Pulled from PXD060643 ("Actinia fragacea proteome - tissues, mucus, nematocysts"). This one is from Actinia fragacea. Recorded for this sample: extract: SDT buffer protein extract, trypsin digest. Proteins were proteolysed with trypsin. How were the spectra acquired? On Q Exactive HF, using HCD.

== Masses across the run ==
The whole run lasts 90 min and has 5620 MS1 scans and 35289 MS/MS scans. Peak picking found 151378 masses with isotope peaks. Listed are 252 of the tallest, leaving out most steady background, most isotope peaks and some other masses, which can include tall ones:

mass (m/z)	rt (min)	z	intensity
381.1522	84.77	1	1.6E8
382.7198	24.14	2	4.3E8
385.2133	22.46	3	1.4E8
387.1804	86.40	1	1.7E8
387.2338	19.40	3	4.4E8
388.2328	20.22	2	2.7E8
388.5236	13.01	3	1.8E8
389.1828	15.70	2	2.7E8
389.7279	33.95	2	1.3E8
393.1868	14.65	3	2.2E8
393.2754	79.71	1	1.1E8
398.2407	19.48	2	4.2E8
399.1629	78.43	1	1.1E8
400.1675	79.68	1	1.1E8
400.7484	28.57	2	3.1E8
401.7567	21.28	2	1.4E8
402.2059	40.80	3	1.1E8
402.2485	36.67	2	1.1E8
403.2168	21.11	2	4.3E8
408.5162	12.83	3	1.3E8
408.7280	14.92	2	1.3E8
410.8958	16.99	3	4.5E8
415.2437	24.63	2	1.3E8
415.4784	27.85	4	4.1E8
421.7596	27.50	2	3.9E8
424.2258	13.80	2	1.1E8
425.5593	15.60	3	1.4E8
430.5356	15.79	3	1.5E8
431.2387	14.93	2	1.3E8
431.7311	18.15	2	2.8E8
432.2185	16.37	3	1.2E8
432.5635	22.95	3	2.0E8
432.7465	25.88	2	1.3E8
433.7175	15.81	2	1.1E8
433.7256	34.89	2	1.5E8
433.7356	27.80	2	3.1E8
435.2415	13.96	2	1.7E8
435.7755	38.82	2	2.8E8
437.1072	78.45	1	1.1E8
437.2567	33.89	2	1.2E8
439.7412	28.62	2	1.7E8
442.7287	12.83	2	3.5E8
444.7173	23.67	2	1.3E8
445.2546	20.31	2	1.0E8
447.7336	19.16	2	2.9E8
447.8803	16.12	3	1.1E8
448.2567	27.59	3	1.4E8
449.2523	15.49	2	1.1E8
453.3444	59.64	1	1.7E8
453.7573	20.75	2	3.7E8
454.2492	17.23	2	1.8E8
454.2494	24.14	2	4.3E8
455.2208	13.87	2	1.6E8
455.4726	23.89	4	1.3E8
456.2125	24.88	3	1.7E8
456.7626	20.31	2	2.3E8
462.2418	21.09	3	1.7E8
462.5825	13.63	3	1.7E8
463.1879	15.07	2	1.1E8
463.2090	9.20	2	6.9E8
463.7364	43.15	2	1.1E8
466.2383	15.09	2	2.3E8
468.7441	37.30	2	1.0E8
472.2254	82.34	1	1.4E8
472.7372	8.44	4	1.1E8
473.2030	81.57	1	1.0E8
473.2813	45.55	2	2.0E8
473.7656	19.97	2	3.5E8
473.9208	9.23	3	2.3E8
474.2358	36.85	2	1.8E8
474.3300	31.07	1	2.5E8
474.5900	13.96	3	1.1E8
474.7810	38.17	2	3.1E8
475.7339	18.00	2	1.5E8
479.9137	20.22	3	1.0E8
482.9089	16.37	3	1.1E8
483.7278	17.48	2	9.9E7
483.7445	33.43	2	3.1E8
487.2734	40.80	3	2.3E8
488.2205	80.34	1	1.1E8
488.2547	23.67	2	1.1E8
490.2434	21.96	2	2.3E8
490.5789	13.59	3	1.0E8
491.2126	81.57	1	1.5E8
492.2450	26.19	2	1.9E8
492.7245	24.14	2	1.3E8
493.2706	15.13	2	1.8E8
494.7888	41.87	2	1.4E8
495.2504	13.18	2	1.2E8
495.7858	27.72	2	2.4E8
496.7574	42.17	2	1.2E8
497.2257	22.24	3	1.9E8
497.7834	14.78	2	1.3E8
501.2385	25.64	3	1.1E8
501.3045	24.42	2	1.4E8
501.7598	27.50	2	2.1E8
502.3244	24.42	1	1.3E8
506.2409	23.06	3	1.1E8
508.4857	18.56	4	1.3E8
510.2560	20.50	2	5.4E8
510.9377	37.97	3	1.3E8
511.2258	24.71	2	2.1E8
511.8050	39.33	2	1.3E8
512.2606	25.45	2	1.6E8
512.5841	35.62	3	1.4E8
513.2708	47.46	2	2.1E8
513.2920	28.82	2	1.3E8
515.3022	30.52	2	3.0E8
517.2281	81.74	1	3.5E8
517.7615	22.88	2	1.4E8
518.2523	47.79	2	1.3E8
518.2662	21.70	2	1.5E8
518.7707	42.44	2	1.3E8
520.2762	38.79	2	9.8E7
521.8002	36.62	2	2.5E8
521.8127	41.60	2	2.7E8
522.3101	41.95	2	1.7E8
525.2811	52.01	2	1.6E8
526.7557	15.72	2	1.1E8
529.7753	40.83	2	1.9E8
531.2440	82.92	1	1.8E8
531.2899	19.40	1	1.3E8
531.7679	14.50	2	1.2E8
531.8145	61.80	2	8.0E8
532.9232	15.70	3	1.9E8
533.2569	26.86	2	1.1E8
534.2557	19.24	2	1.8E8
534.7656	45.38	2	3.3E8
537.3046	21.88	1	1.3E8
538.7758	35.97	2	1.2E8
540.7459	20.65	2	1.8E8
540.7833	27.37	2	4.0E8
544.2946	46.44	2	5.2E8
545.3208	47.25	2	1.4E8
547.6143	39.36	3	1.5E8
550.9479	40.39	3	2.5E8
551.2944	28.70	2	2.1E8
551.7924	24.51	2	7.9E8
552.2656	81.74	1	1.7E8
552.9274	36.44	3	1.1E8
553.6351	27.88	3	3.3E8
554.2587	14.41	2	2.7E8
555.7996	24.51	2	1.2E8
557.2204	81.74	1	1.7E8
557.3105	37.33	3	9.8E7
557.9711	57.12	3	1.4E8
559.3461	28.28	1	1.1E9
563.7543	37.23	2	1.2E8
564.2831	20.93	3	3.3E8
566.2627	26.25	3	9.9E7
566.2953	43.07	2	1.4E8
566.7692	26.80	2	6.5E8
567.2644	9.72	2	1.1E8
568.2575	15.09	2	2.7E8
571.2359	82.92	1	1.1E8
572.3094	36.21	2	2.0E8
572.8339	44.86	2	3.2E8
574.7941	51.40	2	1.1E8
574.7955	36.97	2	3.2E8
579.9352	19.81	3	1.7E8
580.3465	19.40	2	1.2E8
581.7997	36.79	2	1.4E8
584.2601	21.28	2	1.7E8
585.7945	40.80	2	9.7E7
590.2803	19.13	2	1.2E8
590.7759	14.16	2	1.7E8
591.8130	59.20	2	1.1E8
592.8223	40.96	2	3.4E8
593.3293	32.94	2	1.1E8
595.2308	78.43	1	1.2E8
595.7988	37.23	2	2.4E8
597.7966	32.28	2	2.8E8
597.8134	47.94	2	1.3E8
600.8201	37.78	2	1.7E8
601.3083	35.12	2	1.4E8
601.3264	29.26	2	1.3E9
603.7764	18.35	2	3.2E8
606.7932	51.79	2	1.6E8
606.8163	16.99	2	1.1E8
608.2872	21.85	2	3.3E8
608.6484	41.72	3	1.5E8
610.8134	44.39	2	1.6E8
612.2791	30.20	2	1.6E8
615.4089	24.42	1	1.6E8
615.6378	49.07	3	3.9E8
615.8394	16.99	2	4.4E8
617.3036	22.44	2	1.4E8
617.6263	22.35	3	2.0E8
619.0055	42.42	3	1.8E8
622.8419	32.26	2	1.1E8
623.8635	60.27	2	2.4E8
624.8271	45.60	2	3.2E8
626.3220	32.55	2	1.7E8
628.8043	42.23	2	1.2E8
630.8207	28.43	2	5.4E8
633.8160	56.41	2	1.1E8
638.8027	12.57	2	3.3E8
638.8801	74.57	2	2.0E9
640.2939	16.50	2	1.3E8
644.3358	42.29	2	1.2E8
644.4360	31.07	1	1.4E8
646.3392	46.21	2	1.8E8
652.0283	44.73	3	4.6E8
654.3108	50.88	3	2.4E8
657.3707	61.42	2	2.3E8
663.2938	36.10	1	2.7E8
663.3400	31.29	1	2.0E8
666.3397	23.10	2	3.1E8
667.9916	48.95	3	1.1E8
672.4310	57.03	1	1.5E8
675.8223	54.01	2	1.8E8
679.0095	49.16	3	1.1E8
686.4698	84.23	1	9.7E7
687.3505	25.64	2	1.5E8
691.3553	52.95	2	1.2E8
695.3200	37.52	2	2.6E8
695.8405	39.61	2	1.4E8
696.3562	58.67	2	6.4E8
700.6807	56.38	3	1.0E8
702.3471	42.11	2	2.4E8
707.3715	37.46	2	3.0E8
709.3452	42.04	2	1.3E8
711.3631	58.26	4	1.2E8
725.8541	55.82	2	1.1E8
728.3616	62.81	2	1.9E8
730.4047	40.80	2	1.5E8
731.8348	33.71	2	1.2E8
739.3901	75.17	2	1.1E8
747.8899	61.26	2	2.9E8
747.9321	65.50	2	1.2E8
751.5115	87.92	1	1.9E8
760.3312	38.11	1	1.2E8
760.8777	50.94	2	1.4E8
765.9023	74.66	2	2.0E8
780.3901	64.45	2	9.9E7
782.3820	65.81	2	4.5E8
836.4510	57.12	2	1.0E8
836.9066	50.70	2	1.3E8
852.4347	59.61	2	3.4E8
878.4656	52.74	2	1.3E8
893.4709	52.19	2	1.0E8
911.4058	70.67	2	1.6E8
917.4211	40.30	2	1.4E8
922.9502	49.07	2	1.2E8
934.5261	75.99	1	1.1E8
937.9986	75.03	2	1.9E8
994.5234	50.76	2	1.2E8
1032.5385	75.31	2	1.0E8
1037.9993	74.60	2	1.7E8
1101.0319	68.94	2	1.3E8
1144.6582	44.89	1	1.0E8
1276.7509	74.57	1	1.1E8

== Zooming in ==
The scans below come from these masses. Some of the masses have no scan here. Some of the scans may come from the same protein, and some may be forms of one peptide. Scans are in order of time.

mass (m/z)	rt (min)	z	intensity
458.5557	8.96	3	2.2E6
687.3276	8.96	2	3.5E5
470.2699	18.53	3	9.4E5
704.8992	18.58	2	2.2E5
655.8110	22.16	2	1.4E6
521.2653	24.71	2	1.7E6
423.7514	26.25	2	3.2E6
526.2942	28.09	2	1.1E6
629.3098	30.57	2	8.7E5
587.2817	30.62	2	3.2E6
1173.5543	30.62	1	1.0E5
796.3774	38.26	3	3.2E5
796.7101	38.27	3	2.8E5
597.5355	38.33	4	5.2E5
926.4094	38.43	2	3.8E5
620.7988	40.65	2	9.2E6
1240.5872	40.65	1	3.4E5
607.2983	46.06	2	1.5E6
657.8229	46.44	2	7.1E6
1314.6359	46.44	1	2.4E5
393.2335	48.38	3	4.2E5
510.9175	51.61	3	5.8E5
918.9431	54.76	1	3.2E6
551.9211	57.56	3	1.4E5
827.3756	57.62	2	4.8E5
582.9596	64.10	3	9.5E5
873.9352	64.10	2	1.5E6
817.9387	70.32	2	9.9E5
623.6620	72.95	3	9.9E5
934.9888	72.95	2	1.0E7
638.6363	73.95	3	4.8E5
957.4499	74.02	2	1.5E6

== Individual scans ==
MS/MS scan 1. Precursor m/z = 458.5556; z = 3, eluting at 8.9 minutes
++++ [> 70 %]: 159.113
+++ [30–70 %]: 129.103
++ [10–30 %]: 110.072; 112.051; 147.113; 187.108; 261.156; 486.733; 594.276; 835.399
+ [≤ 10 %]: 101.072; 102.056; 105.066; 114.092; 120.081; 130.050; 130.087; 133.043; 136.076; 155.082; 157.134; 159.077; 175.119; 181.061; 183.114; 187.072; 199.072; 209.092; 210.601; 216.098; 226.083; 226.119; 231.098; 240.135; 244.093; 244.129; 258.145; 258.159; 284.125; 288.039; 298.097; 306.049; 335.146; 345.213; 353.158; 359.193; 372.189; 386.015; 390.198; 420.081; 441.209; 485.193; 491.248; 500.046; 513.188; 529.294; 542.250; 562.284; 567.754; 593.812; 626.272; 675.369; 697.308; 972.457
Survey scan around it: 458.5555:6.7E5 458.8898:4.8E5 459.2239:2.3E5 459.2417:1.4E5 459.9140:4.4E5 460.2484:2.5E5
Assignment: SVSQHC(+57.02)LATENK [99%]
From: Myosin-2 essential light chain-like (LOC116291873, A0A6P8HQL0, Actinia tenebrosa)
Fragment ions: a2 = 159.113, y1-H2O = 129.103, y8(2+) = 486.733, immonium H = 110.072, b2 = 187.108, y2 = 261.156, y10(2+) = 594.276, y1 = 147.113, y7 = 835.399, y8 = 972.457, y1-NH3 = 130.087, y5 = 562.284, int SQ = 216.098, immonium E = 102.056, y4 = 491.248, int SQH = 353.158, y6 = 675.369, int SQHC(+57.02) = 513.188, y2-NH3 = 244.129, int SQH-H2O = 335.146, int HC(+57.02) = 298.097, immonium C(cam) = 133.043, y3-H2O = 372.189, y9-NH3(2+) = 542.250, y3 = 390.198, int EN-H2O = 226.083, int TE = 231.098, int EN = 244.093, immonium Q = 101.072

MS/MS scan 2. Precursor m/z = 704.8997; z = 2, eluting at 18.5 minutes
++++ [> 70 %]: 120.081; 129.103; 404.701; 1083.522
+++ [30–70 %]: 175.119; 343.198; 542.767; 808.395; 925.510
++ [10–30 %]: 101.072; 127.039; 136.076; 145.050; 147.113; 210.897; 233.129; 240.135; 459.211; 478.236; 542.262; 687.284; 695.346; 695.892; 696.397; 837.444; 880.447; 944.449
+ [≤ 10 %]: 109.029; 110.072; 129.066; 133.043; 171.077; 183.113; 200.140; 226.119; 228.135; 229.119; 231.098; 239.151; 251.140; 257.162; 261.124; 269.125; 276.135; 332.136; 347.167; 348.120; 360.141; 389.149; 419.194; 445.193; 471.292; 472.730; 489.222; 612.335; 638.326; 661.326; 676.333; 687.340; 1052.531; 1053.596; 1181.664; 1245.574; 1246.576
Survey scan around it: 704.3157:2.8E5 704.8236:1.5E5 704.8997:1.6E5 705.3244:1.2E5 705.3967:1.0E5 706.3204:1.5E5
Assignment: QVQKPTIVEPNR [90%]
From: Anthrax toxin receptor 1-like (LOC116308319, A0A6P8JDL8, Actinia tenebrosa)
Fragment ions: y8 = 925.510, y1 = 175.119, p-NH3(2+) = 696.397, a1 = 101.072, p-H2O(2+) = 695.892, y9 = 1053.596, a2 = 200.140, b2 = 228.135, y10 = 1181.664

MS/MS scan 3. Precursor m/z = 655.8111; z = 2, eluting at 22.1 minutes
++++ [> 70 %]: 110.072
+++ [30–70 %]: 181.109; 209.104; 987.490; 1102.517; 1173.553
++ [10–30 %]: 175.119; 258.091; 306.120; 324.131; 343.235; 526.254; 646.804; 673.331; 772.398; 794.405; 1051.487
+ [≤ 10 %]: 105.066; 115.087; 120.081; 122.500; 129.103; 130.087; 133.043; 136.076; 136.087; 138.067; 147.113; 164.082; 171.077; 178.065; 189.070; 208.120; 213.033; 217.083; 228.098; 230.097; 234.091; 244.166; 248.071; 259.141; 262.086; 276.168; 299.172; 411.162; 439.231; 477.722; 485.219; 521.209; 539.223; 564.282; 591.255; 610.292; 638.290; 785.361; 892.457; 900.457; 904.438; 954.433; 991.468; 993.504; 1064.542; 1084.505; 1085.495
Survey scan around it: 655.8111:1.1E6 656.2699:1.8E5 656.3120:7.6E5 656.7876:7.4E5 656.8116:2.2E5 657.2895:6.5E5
Assignment: HADSQVFSYTR [99%]
From: Neutral and basic amino acid transport protein rBAT-like (LOC116304662, A0A6P8ITS1, Actinia tenebrosa)
Fragment ions: immonium H = 110.072, b2 = 209.104, y9 = 1102.517, y10 = 1173.553, a2 = 181.109, y8 = 987.490, y5 = 673.331, y1 = 175.119, b3-H2O = 306.120, b3 = 324.131, p-H2O(2+) = 646.804, y6 = 772.398, b6 = 638.290, immonium Y = 136.076, b5 = 539.223, y7 = 900.457, b4 = 411.162, y9-H2O = 1084.505, y9-NH3 = 1085.495, y2-NH3 = 259.141, y2 = 276.168, immonium F = 120.081, a6 = 610.292, b5-H2O = 521.209, b7 = 785.361, y3 = 439.231

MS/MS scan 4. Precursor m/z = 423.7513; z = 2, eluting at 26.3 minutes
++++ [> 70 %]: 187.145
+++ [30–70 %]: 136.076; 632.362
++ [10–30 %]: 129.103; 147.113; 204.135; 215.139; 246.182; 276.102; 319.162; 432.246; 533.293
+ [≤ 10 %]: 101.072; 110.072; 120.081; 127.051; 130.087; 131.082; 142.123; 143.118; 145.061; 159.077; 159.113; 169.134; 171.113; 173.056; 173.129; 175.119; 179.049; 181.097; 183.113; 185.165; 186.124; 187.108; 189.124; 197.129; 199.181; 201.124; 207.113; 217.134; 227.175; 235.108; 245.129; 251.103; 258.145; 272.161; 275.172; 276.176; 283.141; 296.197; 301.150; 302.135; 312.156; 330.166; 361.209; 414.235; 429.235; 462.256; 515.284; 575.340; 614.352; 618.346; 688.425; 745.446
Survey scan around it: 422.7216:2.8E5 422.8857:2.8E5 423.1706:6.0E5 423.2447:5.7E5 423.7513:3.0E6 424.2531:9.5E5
Assignment: TGLITDVK [90%]
From: Neutral and basic amino acid transport protein rBAT-like (LOC116304662, A0A6P8ITS1, Actinia tenebrosa)
Fragment ions: y1-H2O = 129.103, y1 = 147.113, y2 = 246.182, y5 = 575.340, b2 = 159.077, y4 = 462.256, y7 = 745.446, y1-NH3 = 130.087, a2 = 131.082, b3 = 272.161, y6 = 688.425, y3 = 361.209

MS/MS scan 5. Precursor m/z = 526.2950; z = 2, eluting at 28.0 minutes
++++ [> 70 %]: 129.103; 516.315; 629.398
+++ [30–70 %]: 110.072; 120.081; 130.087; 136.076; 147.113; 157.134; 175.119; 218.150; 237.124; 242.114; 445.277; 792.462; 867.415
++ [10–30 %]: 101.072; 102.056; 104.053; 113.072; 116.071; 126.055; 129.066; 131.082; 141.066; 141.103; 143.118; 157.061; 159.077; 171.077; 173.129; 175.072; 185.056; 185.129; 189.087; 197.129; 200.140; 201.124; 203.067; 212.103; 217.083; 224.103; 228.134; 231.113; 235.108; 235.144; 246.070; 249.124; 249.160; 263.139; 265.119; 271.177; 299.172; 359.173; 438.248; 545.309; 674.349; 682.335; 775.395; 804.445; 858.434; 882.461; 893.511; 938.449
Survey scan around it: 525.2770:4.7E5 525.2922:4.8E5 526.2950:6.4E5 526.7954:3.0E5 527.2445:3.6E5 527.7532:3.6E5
Assignment: GTTYLAGGIAK [99%]
From: Anthrax toxin receptor 1-like (LOC116308319, A0A6P8JDL8, Actinia tenebrosa)
Fragment ions: y6 = 516.315, y7 = 629.398, y1-H2O = 129.103, immonium Y = 136.076, y1 = 147.113, b3-H2O = 242.114, y5 = 445.277, y8 = 792.462, y2 = 218.150, y1-NH3 = 130.087, a2 = 131.082, b2 = 159.077, int LAGG = 299.172, y9 = 893.511, y2-NH3 = 201.124, b2-H2O = 141.066, y2-H2O = 200.140, int GGI = 228.134

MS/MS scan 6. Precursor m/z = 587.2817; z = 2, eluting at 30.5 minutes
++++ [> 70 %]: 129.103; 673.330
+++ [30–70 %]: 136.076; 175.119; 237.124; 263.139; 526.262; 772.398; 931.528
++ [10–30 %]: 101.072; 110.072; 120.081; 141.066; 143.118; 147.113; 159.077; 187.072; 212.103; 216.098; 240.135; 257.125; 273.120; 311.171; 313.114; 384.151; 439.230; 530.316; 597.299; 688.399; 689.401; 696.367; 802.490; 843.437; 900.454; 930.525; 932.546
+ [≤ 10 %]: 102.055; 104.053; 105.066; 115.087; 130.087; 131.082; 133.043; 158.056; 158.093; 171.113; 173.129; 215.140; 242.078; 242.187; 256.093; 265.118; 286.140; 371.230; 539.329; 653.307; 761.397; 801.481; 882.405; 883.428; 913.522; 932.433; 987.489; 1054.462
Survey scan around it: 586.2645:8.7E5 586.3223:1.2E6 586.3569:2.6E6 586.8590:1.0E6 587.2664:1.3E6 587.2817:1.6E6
Relative to scan 3, this peptide measures about 137.06 Da lighter. Shared peaks include scan 3's y1, y3, y5, y6, y7 and y8. Shifted by that mass: scan 3's b3 to 187.072 (b2 here).
Assignment: ADSQVFSYTR [99%]
From: Neutral and basic amino acid transport protein rBAT-like (LOC116304662, A0A6P8ITS1, Actinia tenebrosa)
Fragment ions: y5 = 673.330, y6 = 772.398, immonium Y = 136.076, y1 = 175.119, y4 = 526.262, b2 = 187.072, immonium F = 120.081, immonium Q = 101.072, a2 = 159.077, b4-H2O = 384.151, y3 = 439.230, y7 = 900.454, y7-NH3 = 883.428, y8 = 987.489, b3-H2O = 256.093, y1-NH3 = 158.093

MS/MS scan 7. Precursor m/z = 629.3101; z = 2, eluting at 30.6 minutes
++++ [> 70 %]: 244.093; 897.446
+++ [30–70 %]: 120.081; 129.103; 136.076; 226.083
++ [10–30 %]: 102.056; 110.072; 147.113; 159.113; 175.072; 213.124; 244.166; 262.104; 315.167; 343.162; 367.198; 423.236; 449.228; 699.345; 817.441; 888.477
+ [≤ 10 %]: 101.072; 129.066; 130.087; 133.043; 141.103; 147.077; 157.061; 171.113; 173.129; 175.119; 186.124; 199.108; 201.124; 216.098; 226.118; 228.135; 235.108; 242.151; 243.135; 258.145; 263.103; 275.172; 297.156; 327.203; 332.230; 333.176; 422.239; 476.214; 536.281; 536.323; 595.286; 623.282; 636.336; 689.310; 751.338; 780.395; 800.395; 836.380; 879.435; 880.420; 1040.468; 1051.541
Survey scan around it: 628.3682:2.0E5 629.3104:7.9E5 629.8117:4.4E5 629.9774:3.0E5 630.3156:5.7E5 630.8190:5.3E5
Assignment: SSSVPTYNFQK [99%]
From: Anthrax toxin receptor 1-like (LOC116308319, A0A6P8JDL8, Actinia tenebrosa)
Fragment ions: y7 = 897.446, b3-H2O = 244.093, y1-H2O = 129.103, immonium F = 120.081, immonium Y = 136.076, y7(2+) = 449.228, b4-H2O = 343.162, y1 = 147.113, b3 = 262.104, b2 = 175.072, y5 = 699.345, y6 = 800.395, a2 = 147.077, y1-NH3 = 130.087, b8 = 836.380, y3 = 422.239, int PTYN = 476.214, int PT = 199.108, y2-NH3 = 258.145, int PTYNF = 623.282, b2-H2O = 157.061, y4 = 536.281, y7-NH3 = 880.420, y2 = 275.172, int PT-CO = 171.113, y7-H2O = 879.435, immonium Q = 101.072, int PTYNFQ = 751.338

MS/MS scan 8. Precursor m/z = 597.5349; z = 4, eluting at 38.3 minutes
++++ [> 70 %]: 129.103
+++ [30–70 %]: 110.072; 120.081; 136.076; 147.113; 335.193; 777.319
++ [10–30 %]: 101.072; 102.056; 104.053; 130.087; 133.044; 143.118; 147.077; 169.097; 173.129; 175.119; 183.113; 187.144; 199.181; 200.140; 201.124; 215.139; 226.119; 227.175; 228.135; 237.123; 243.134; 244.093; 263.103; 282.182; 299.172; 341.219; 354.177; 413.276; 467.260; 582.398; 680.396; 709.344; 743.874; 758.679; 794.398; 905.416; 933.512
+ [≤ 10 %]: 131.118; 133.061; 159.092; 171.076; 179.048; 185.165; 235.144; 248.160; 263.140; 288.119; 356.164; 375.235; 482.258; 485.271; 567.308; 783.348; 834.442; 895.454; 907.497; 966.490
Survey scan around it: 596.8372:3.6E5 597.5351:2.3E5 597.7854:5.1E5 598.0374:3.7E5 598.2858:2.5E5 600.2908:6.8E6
Assignment: IC(+57.02)ANHLITADMELKPNC(+57.02)GSDK [90%]
From: Ran-specific GTPase-activating protein-like (LOC116296877, A0A6P8HZZ7, Actinia tenebrosa)
Fragment ions: y1-H2O = 129.103, y7 = 777.319, y1 = 147.113, immonium H = 110.072, immonium E = 102.056, y1-NH3 = 130.087, immonium M = 104.053, immonium C(cam) = 133.044, y8 = 905.416, b6 = 709.344, y20(3+) = 758.679, int TAD = 288.119, y14(2+) = 783.348

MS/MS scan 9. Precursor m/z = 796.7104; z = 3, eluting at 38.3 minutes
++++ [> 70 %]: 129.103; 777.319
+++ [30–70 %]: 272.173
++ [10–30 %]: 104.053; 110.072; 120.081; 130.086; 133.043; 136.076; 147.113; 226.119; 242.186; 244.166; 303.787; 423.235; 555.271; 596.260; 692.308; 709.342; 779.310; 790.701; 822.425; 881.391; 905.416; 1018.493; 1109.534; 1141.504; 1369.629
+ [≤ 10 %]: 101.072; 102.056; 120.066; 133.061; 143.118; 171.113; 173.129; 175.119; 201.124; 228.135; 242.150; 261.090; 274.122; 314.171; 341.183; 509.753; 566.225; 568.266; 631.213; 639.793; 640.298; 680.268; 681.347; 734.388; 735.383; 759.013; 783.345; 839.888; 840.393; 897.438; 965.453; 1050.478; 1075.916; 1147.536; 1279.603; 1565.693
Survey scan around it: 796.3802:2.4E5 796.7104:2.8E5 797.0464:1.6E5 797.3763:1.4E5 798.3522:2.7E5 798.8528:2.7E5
Assignment: IC(+57.02)ANHLITADMELKPNC(+57.02)GSDK via the M+1 peak [99%]
From: Ran-specific GTPase-activating protein-like (LOC116296877, A0A6P8HZZ7, Actinia tenebrosa)
Fragment ions: y7 = 777.319, y1-H2O = 129.103, immonium M = 104.053, b12 = 1369.629, y8 = 905.416, immonium C(cam) = 133.043, b6 = 709.342, b6-NH3 = 692.308, p-NH3(3+) = 790.701, y1 = 147.113, b10 = 1109.534, b5 = 596.260, b10(2+) = 555.271, immonium H = 110.072, b7 = 822.425, y1-NH3 = 130.086, y9 = 1018.493, int LK = 242.186, y11(2+) 13C = 640.298, int ME = 261.090, y10 = 1147.536, y9(2+) = 509.753, immonium E = 102.056, int PNC(+57.02)GSD = 631.213, y5 = 566.225, y14(2+) = 783.345, y15(2+) 13C = 840.393, a5 = 568.266, y11(2+) = 639.793, a6 = 681.347, y6 = 680.268, b2 = 274.122, y15(2+) = 839.888, y14 = 1565.693

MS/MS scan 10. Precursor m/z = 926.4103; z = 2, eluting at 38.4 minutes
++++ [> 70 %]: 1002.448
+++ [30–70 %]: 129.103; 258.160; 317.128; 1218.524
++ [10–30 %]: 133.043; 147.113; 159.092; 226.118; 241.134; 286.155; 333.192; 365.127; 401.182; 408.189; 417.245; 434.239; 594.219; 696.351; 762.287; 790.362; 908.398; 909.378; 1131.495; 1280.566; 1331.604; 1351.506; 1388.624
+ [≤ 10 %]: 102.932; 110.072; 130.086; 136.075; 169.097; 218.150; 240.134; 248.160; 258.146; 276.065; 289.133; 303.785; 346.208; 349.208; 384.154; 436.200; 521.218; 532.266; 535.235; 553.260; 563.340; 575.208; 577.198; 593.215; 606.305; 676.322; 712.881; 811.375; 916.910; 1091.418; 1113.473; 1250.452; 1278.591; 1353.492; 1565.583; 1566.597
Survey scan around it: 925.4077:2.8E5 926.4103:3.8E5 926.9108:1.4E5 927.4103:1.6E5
Assignment: VGC(+57.02)FGLSEPDNGSDAGAAK [90%]
From: Short-chain specific acyl-CoA dehydrogenase, mitochondrial (LOC116288799, A0A6P8H554, Actinia tenebrosa)
Fragment ions: y11 = 1002.448, y13 = 1218.524, a2 = 129.103, b3 = 317.128, y1 = 147.113, immonium C(cam) = 133.043, y5 = 417.245, y15 = 1388.624, y12 = 1131.495, y9 = 790.362, int GC(+57.02)F = 365.127, y14 = 1331.604, a3 = 289.133, y8 = 676.322, y1-NH3 = 130.086, y12-H2O = 1113.473, int GLS-H2O = 240.134, y2 = 218.150, y4 = 346.208, int PDNG = 384.154, b5 = 521.218, int GLS = 258.146, y6 = 532.266

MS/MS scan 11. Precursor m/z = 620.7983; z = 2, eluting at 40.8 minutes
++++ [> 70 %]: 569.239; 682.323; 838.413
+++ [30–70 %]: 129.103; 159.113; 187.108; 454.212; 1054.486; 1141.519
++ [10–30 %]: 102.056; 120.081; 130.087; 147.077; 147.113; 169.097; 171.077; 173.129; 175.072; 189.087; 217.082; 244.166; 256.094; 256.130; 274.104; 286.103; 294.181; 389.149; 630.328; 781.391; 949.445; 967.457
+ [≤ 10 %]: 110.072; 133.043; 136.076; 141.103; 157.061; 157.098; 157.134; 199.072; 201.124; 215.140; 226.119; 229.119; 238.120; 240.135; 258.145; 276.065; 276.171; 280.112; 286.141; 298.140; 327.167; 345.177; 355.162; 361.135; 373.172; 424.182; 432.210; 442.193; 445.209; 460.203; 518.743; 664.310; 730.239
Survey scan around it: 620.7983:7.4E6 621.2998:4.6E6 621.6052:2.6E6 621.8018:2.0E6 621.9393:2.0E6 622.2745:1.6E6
Assignment: VSSEGVIDC(+57.02)FK [99%]
From: Myosin-2 essential light chain-like (LOC116291873, A0A6P8HQL0, Actinia tenebrosa)
Fragment ions: y7 = 838.413, y5 = 682.323, y4 = 569.239, a2 = 159.113, y3 = 454.212, y9 = 1054.486, b2 = 187.108, y10 = 1141.519, y1-H2O = 129.103, b3-H2O = 256.130, int SE = 217.082, int SE-CO = 189.087, b2-H2O = 169.097, y8 = 967.457, y6 = 781.391, y2 = 294.181, int SEG = 274.104, y1 = 147.113, immonium F = 120.081, int SEG-H2O = 256.094, int IDC(+57.02) = 389.149, int SS = 175.072, immonium E = 102.056, y8-H2O = 949.445, int SS-CO = 147.077, y1-NH3 = 130.087, int SEGV = 373.172, int SE-H2O = 199.072, int DC(+57.02) = 276.065, b5-H2O = 442.193, int SS-H2O = 157.061, int SSEG = 361.135, b5 = 460.203, a5 = 432.210, int ID-CO = 201.124, y9-H2O(2+) = 518.743, y2-H2O = 276.171, int EGV = 286.141, int ID = 229.119, immonium C(cam) = 133.043, y5-H2O = 664.310, int GV = 157.098

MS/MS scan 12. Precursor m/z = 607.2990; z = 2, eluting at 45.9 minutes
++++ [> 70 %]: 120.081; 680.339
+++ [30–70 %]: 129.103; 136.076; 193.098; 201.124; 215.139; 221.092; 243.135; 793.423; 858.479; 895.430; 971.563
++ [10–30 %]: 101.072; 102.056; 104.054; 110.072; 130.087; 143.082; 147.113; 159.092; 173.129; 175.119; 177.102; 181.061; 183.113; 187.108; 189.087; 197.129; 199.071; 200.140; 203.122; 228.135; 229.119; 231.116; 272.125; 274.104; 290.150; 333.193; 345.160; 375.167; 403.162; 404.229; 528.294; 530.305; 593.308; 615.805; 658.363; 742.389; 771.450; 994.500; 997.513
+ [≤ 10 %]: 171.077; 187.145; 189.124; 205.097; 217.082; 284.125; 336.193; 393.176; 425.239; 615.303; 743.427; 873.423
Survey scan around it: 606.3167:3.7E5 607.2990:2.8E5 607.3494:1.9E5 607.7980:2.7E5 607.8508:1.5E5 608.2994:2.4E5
Assignment: ESGFISSSMLR [99%]
From: Myosin-2 essential light chain-like (LOC116291873, A0A6P8HQL0, Actinia tenebrosa)
Fragment ions: immonium F = 120.081, y6 = 680.339, y7 = 793.423, y1 = 175.119, y5 = 593.308, a1 = 102.056, y9 = 997.513, b2-H2O = 199.071, immonium M = 104.054, b4-H2O = 403.162, b3 = 274.104, a2 = 189.087, b2 = 217.082

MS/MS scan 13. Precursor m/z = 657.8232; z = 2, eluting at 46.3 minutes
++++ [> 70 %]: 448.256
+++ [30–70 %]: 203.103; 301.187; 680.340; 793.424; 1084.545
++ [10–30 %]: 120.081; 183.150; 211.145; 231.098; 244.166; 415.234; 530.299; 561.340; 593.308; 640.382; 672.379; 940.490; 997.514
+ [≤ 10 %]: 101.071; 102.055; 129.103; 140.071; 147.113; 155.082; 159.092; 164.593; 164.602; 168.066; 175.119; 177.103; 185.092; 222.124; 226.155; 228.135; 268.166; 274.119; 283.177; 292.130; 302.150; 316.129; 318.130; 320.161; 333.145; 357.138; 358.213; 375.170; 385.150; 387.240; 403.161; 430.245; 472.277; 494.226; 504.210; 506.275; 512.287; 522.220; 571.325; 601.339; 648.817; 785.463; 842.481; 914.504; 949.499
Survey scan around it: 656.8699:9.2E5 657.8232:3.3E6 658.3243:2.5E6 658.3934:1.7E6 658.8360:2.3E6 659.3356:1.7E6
Against scan 12, this peptide measures about 101.05 Da heavier. Recurring here: that scan's y1, y5, y6, y7 and y9. Moved by the same mass: scan 12's b2 to 318.130 (b3 here).
Assignment: TESGFISSSMLR [99%]
From: Myosin-2 essential light chain-like (LOC116291873, A0A6P8HQL0, Actinia tenebrosa)
Fragment ions: y10 = 1084.545, y6 = 680.340, y7 = 793.424, a2 = 203.103, b2 = 231.098, y9 = 997.514, immonium F = 120.081, y5 = 593.308, y8 = 940.490, y1 = 175.119, int SGF = 292.130, y4 = 506.275, b5-H2O = 504.210, a5 = 494.226, b3 = 318.130, b4-H2O = 357.138, p-H2O(2+) = 648.817, int SGF-H2O = 274.119, immonium E = 102.055, b5 = 522.220

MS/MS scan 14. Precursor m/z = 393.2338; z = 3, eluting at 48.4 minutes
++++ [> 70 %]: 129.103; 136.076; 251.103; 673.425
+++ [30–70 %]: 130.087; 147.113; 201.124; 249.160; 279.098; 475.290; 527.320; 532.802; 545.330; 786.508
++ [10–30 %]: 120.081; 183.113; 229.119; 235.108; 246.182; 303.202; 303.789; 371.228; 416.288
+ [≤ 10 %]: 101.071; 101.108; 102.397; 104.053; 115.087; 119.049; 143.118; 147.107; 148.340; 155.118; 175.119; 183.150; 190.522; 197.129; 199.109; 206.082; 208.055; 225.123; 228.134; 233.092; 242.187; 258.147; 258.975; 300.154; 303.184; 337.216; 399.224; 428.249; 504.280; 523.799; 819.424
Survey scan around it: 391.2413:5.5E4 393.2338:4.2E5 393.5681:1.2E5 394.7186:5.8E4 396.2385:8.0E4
Assignment: LDYLKELGVK [99%]
From: Neutral and basic amino acid transport protein rBAT-like (LOC116304662, A0A6P8ITS1, Actinia tenebrosa)
Fragment ions: immonium Y = 136.076, y1-H2O = 129.103, int DY-CO = 251.103, y6 = 673.425, y1 = 147.113, y7 = 786.508, y9(2+) = 532.802, int DY = 279.098, y1-NH3 = 130.087, y5 = 545.330, y8(2+) = 475.290, a2 = 201.124, y5-H2O = 527.320, y4 = 416.288, y3 = 303.202, b2 = 229.119, int LKE = 371.228, y2 = 246.182, y6(2+) = 337.216, int LK = 242.187, immonium K = 101.108, int ELGV = 399.224, y9-H2O(2+) = 523.799, int ELG = 300.154, int KELG = 428.249, int KE = 258.147

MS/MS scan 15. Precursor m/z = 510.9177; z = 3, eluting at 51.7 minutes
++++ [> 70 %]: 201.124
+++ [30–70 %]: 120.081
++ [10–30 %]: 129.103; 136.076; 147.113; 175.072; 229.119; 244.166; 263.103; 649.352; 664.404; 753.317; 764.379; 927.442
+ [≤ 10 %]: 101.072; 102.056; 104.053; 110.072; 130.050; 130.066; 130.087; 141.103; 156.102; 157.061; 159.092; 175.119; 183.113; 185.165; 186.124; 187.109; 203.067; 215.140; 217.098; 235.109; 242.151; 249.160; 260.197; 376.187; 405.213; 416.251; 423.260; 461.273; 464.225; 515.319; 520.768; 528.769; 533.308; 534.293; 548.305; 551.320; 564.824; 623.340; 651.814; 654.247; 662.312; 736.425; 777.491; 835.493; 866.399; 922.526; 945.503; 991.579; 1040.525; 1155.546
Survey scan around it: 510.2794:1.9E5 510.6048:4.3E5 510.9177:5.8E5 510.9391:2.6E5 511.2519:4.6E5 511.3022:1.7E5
Assignment: DIFDLYDTSGKEK [99%]
From: Myosin-2 essential light chain-like (LOC116291873, A0A6P8HQL0, Actinia tenebrosa)
Fragment ions: a2 = 201.124, immonium F = 120.081, y8 = 927.442, immonium Y = 136.076, y7 = 764.379, y1-H2O = 129.103, int FD = 263.103, b2 = 229.119, y1 = 147.113, y6 = 649.352, y1-NH3 = 130.087, int FD-CO = 235.109, b3 = 376.187, y9 = 1040.525, y11(2+) = 651.814, y5 = 548.305, y4 = 461.273, y9(2+) = 520.768, y8(2+) = 464.225, y10 = 1155.546, immonium E = 102.056, int GK = 186.124

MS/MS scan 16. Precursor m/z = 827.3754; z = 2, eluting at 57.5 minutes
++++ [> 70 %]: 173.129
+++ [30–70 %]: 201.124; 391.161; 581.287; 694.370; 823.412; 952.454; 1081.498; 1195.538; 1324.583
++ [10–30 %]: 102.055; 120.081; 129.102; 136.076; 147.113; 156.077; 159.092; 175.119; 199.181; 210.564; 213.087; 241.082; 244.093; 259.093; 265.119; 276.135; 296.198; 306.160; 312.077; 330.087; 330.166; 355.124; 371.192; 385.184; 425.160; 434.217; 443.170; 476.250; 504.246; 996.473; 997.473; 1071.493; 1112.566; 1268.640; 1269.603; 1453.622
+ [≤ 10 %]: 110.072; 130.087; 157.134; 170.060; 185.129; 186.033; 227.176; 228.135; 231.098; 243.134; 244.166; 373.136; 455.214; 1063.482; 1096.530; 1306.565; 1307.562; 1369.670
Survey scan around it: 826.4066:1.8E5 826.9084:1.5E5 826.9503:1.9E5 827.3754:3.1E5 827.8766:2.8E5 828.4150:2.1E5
Assignment: SLEENEEEIFQMR [99%]
From: Ran-specific GTPase-activating protein-like (LOC116296877, A0A6P8HZZ7, Actinia tenebrosa)
Fragment ions: a2 = 173.129, b2 = 201.124, y4 = 581.287, y7 = 952.454, y9 = 1195.538, y6 = 823.412, y10 = 1324.583, y8 = 1081.498, y5 = 694.370, immonium F = 120.081, y11 = 1453.622, y3 = 434.217, y1 = 175.119, y2 = 306.160, b3 = 330.166, int EE = 259.093, int EN = 244.093, int FQ = 276.135, int EEN-H2O = 355.124, int EE-H2O = 241.082, immonium E = 102.055, int EE-CO = 231.098, int EEN = 373.136, y10-NH3 = 1307.562, y8-H2O = 1063.482, int LE = 243.134, y10-H2O = 1306.565

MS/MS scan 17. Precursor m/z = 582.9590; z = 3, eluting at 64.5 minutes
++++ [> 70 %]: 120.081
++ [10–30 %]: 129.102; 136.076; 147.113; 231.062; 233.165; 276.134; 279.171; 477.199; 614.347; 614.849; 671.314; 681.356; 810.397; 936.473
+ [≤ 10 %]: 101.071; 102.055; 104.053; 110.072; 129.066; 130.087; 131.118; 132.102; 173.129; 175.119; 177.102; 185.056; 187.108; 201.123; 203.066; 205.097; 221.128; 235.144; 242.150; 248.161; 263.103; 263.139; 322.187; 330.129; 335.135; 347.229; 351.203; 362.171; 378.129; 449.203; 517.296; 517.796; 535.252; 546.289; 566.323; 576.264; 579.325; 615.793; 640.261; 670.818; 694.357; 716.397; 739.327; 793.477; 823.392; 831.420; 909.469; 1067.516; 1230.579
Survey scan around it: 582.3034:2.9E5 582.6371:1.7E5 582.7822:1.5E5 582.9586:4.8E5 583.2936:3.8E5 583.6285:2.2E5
Assignment: AGFIQYMLEDKEFR [99%]
From: Neutral and basic amino acid transport protein rBAT-like (LOC116304662, A0A6P8ITS1, Actinia tenebrosa)
Fragment ions: immonium F = 120.081, immonium Y = 136.076, y10-NH3(2+) = 671.314, y7 = 936.473, b3 = 276.134, y6 = 823.392, y8 = 1067.516, y9 = 1230.579, y9(2+) = 615.793, y10-H2O(2+) = 670.818, a2 = 101.071, y2 = 322.187, int GF-CO = 177.102, int IQ = 242.150, immonium E = 102.055, y4 = 579.325, y5 = 694.357, int GF = 205.097, y1 = 175.119, immonium M = 104.053, b2 = 129.066

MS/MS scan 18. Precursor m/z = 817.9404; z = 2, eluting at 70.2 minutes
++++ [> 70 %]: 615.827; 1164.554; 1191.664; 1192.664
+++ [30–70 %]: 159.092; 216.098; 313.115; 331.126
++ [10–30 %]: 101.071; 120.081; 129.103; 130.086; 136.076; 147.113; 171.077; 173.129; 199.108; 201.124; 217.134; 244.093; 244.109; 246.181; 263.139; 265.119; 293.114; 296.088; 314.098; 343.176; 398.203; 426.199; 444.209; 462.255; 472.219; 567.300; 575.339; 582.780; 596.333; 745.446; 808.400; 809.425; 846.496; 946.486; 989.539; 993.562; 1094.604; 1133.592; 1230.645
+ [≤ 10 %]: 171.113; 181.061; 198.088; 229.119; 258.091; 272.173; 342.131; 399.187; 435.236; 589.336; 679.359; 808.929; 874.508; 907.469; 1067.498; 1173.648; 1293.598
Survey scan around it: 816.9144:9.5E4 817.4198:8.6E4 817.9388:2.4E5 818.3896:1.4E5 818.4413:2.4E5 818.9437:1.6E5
Against scan 4, the neutral mass is about 788.38 Da heavier. The peaks in common include scan 4's y1, y2, y4, y5 and y7.
Assignment: QSDLPTFTGLITDVK [99%]
From: Neutral and basic amino acid transport protein rBAT-like (LOC116304662, A0A6P8ITS1, Actinia tenebrosa)
Fragment ions: y11 13C = 1192.664, y11 = 1191.664, b3 = 331.126, b3-H2O = 313.115, b2 = 216.098, immonium F = 120.081, b4-H2O = 426.199, y2 = 246.181, y7 = 745.446, y8 = 846.496, y9 = 993.562, y4 = 462.255, y1 = 147.113, p-NH3(2+) = 809.425, b3-NH3 = 314.098, y1-H2O = 129.103, y10 = 1094.604, y11(2+) = 596.333, a1 = 101.071, b4 = 444.209, y1-NH3 = 130.086, y5 = 575.339, p-H2O(2+) = 808.929, b2-H2O = 198.088, y11-H2O = 1173.648

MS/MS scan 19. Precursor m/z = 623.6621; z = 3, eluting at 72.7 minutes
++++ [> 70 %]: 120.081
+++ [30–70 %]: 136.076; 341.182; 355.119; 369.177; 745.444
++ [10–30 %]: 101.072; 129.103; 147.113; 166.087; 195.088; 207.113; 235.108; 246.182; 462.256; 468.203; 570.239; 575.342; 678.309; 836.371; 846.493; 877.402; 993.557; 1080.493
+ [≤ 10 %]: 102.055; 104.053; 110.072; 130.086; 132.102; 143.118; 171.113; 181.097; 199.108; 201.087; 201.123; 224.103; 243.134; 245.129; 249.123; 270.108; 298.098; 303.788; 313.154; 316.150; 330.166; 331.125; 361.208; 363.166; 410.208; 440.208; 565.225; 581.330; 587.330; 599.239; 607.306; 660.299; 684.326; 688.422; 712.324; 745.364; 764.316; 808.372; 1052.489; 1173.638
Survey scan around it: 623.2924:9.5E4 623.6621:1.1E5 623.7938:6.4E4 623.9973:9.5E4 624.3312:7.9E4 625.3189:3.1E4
Against scan 18, this peptide measures about 234.10 Da heavier. Recurring here: that scan's y1, y2, y4, y5, y7, y8 and y9. Moved by the same mass: scan 18's b3 to 565.225 (b5 here), b4 to 678.309 (b6 here).
Assignment: YAQSDLPTFTGLITDVK [99%]
From: Neutral and basic amino acid transport protein rBAT-like (LOC116304662, A0A6P8ITS1, Actinia tenebrosa)
Fragment ions: immonium F = 120.081, immonium Y = 136.076, y7 = 745.444, a2 = 207.113, y8 = 846.493, y2 = 246.182, y4 = 462.256, y1 = 147.113, y1-H2O = 129.103, y5 = 575.342, b6 = 678.309, immonium Q = 101.072, b2 = 235.108, y9 = 993.557, int GL = 171.113, y11-H2O = 1173.638, int GL-CO = 143.118, b5 = 565.225, y6 = 688.422, y11-H2O(2+) = 587.330, int QSD = 331.125, int PT = 199.108, y3 = 361.208, int SDL = 316.150, b3 = 363.166, y1-NH3 = 130.086, int PT-H2O = 181.097, int ITD = 330.166, b6-H2O = 660.299, int TF = 249.123

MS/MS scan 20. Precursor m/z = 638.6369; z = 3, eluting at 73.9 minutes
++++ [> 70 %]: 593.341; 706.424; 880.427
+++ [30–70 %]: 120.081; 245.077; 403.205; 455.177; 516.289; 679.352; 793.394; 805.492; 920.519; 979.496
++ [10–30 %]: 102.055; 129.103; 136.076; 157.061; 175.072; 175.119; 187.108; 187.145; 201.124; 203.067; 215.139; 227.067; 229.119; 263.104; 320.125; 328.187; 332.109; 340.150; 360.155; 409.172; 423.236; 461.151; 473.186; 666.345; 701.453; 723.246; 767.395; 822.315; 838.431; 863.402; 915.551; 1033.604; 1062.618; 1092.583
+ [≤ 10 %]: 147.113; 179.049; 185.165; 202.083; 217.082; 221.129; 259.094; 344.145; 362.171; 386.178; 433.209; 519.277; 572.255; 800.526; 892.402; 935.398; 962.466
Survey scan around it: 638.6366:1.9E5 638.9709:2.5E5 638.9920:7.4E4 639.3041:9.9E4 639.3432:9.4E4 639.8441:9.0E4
Assignment: SDEEFDVLVSNYINNR [99%]
From: Myosin-2 essential light chain-like (LOC116291873, A0A6P8HQL0, Actinia tenebrosa)
Fragment ions: y7 = 880.427, immonium F = 120.081, y4 = 516.289, y5 = 679.352, y3 = 403.205, y6 = 793.394, y8 = 979.496, immonium Y = 136.076, y7-NH3 = 863.402, b7 = 822.315, b2 = 203.067, b6 = 723.246, y1 = 175.119, a2 = 175.072, immonium E = 102.055, b3 = 332.109, int DVL = 328.187, y9 = 1092.583, b4 = 461.151, b8 = 935.398, y8-NH3 = 962.466, int FDV = 362.171, y3-NH3 = 386.178

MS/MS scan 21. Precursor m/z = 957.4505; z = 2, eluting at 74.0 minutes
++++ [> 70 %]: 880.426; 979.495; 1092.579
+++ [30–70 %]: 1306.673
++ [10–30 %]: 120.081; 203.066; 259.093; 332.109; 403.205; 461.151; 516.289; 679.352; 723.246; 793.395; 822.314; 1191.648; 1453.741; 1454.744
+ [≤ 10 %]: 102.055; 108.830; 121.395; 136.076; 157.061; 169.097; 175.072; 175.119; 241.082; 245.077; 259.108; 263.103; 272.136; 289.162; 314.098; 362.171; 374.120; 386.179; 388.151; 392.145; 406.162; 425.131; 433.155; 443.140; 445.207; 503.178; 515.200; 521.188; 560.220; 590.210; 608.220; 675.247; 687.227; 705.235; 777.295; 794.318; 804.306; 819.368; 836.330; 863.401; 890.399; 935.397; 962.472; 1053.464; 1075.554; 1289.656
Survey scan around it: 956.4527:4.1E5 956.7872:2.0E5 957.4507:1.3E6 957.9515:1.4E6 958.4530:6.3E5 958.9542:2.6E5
Same neutral mass as scan 20, in a different charge state and at about the same time. Shared peaks include scan 20's y1, y3, y4, y5, y6, y7, y8 and y9.
Assignment: SDEEFDVLVSNYINNR [99%]
From: Myosin-2 essential light chain-like (LOC116291873, A0A6P8HQL0, Actinia tenebrosa)
Fragment ions: y7 = 880.426, y9 = 1092.579, y8 = 979.495, y11 = 1306.673, b4 = 461.151, y10 = 1191.648, b3 = 332.109, b2 = 203.066, y3 = 403.205, y6 = 793.395, int EE = 259.093, b6 = 723.246, y12 13C = 1454.744, y12 = 1453.741, immonium F = 120.081, y4 = 516.289, b7 = 822.314, y5 = 679.352, y1 = 175.119, b4-H2O = 443.140, b8 = 935.397, b6-H2O = 705.235, b5 = 608.220, int DE = 245.077, int EE-H2O = 241.082, y7-NH3 = 863.401, y2 = 289.162, int EFD = 392.145, int DEEF = 521.188, immonium E = 102.055, b7-H2O = 804.306, int DEE = 374.120, int FDV = 362.171, y9-NH3 = 1075.554, int FD = 263.103, b3-H2O = 314.098, y8-NH3 = 962.472, y3-NH3 = 386.179, int EEF = 406.162, a4 = 433.155, int EEF-H2O = 388.151, a2 = 175.072, b5-H2O = 590.210, y11-NH3 = 1289.656, a7 = 794.318, immonium Y = 136.076, y2-NH3 = 272.136

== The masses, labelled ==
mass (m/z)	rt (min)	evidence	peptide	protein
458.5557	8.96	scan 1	SVSQHC(+57.02)LATENK	Myosin-2 essential light chain-like (A0A6P8HQL0)
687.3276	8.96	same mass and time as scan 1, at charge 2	SVSQHC(+57.02)LATENK	Myosin-2 essential light chain-like (A0A6P8HQL0)
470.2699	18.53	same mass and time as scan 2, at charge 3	QVQKPTIVEPNR	Anthrax toxin receptor 1-like (A0A6P8JDL8)
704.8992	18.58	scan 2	QVQKPTIVEPNR	Anthrax toxin receptor 1-like (A0A6P8JDL8)
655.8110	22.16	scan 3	HADSQVFSYTR	Neutral and basic amino acid transport protein rBAT-like (A0A6P8ITS1)
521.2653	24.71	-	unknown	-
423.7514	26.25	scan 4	TGLITDVK	Neutral and basic amino acid transport protein rBAT-like (A0A6P8ITS1)
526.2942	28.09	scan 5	GTTYLAGGIAK	Anthrax toxin receptor 1-like (A0A6P8JDL8)
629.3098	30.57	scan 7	SSSVPTYNFQK	Anthrax toxin receptor 1-like (A0A6P8JDL8)
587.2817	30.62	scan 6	ADSQVFSYTR	Neutral and basic amino acid transport protein rBAT-like (A0A6P8ITS1)
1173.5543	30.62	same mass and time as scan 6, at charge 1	ADSQVFSYTR	Neutral and basic amino acid transport protein rBAT-like (A0A6P8ITS1)
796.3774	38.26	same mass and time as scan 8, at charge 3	IC(+57.02)ANHLITADMELKPNC(+57.02)GSDK	Ran-specific GTPase-activating protein-like (A0A6P8HZZ7)
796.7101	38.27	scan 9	IC(+57.02)ANHLITADMELKPNC(+57.02)GSDK via the M+1 peak	Ran-specific GTPase-activating protein-like (A0A6P8HZZ7)
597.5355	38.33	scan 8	IC(+57.02)ANHLITADMELKPNC(+57.02)GSDK	Ran-specific GTPase-activating protein-like (A0A6P8HZZ7)
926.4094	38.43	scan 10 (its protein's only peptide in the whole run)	VGC(+57.02)FGLSEPDNGSDAGAAK	Short-chain specific acyl-CoA dehydrogenase, mitochondrial (A0A6P8H554) (rests on one peptide)
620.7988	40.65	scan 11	VSSEGVIDC(+57.02)FK	Myosin-2 essential light chain-like (A0A6P8HQL0)
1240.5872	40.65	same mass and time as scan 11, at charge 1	VSSEGVIDC(+57.02)FK	Myosin-2 essential light chain-like (A0A6P8HQL0)
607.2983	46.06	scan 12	ESGFISSSMLR	Myosin-2 essential light chain-like (A0A6P8HQL0)
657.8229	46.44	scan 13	TESGFISSSMLR	Myosin-2 essential light chain-like (A0A6P8HQL0)
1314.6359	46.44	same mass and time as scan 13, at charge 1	TESGFISSSMLR	Myosin-2 essential light chain-like (A0A6P8HQL0)
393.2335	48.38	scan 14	LDYLKELGVK	Neutral and basic amino acid transport protein rBAT-like (A0A6P8ITS1)
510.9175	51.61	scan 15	DIFDLYDTSGKEK	Myosin-2 essential light chain-like (A0A6P8HQL0)
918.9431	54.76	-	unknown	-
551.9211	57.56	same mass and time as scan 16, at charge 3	SLEENEEEIFQMR	Ran-specific GTPase-activating protein-like (A0A6P8HZZ7)
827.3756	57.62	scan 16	SLEENEEEIFQMR	Ran-specific GTPase-activating protein-like (A0A6P8HZZ7)
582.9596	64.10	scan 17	AGFIQYMLEDKEFR	Neutral and basic amino acid transport protein rBAT-like (A0A6P8ITS1)
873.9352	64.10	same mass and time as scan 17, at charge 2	AGFIQYMLEDKEFR	Neutral and basic amino acid transport protein rBAT-like (A0A6P8ITS1)
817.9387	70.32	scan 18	QSDLPTFTGLITDVK	Neutral and basic amino acid transport protein rBAT-like (A0A6P8ITS1)
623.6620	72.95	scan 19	YAQSDLPTFTGLITDVK	Neutral and basic amino acid transport protein rBAT-like (A0A6P8ITS1)
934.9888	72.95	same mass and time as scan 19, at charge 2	YAQSDLPTFTGLITDVK	Neutral and basic amino acid transport protein rBAT-like (A0A6P8ITS1)
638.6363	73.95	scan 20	SDEEFDVLVSNYINNR	Myosin-2 essential light chain-like (A0A6P8HQL0)
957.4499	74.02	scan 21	SDEEFDVLVSNYINNR	Myosin-2 essential light chain-like (A0A6P8HQL0)

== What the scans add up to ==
- Scans 1, 11, 12, 13, 15, 20 and 21: 6 peptides of Myosin-2 essential light chain-like (LOC116291873, A0A6P8HQL0, Actinia tenebrosa). These scans cover residues 16-28, 73-95, 100-111 and 122-137 of its 152 residues.
- Scans 2, 5 and 7: 3 peptides of Anthrax toxin receptor 1-like (LOC116308319, A0A6P8JDL8, Actinia tenebrosa). These scans cover residues 44-54, 110-120 and 257-268 of its 513 residues.
- Scans 3, 4, 6, 14, 17, 18 and 19: 7 peptides of Neutral and basic amino acid transport protein rBAT-like (LOC116304662, A0A6P8ITS1, Actinia tenebrosa). These scans cover residues 113-122, 259-272, 334-350 and 494-504 of its 568 residues.
- Scans 8, 9 and 16: 2 peptides of Ran-specific GTPase-activating protein-like (LOC116296877, A0A6P8HZZ7, Actinia tenebrosa). These scans cover residues 30-42 and 88-108 of its 218 residues.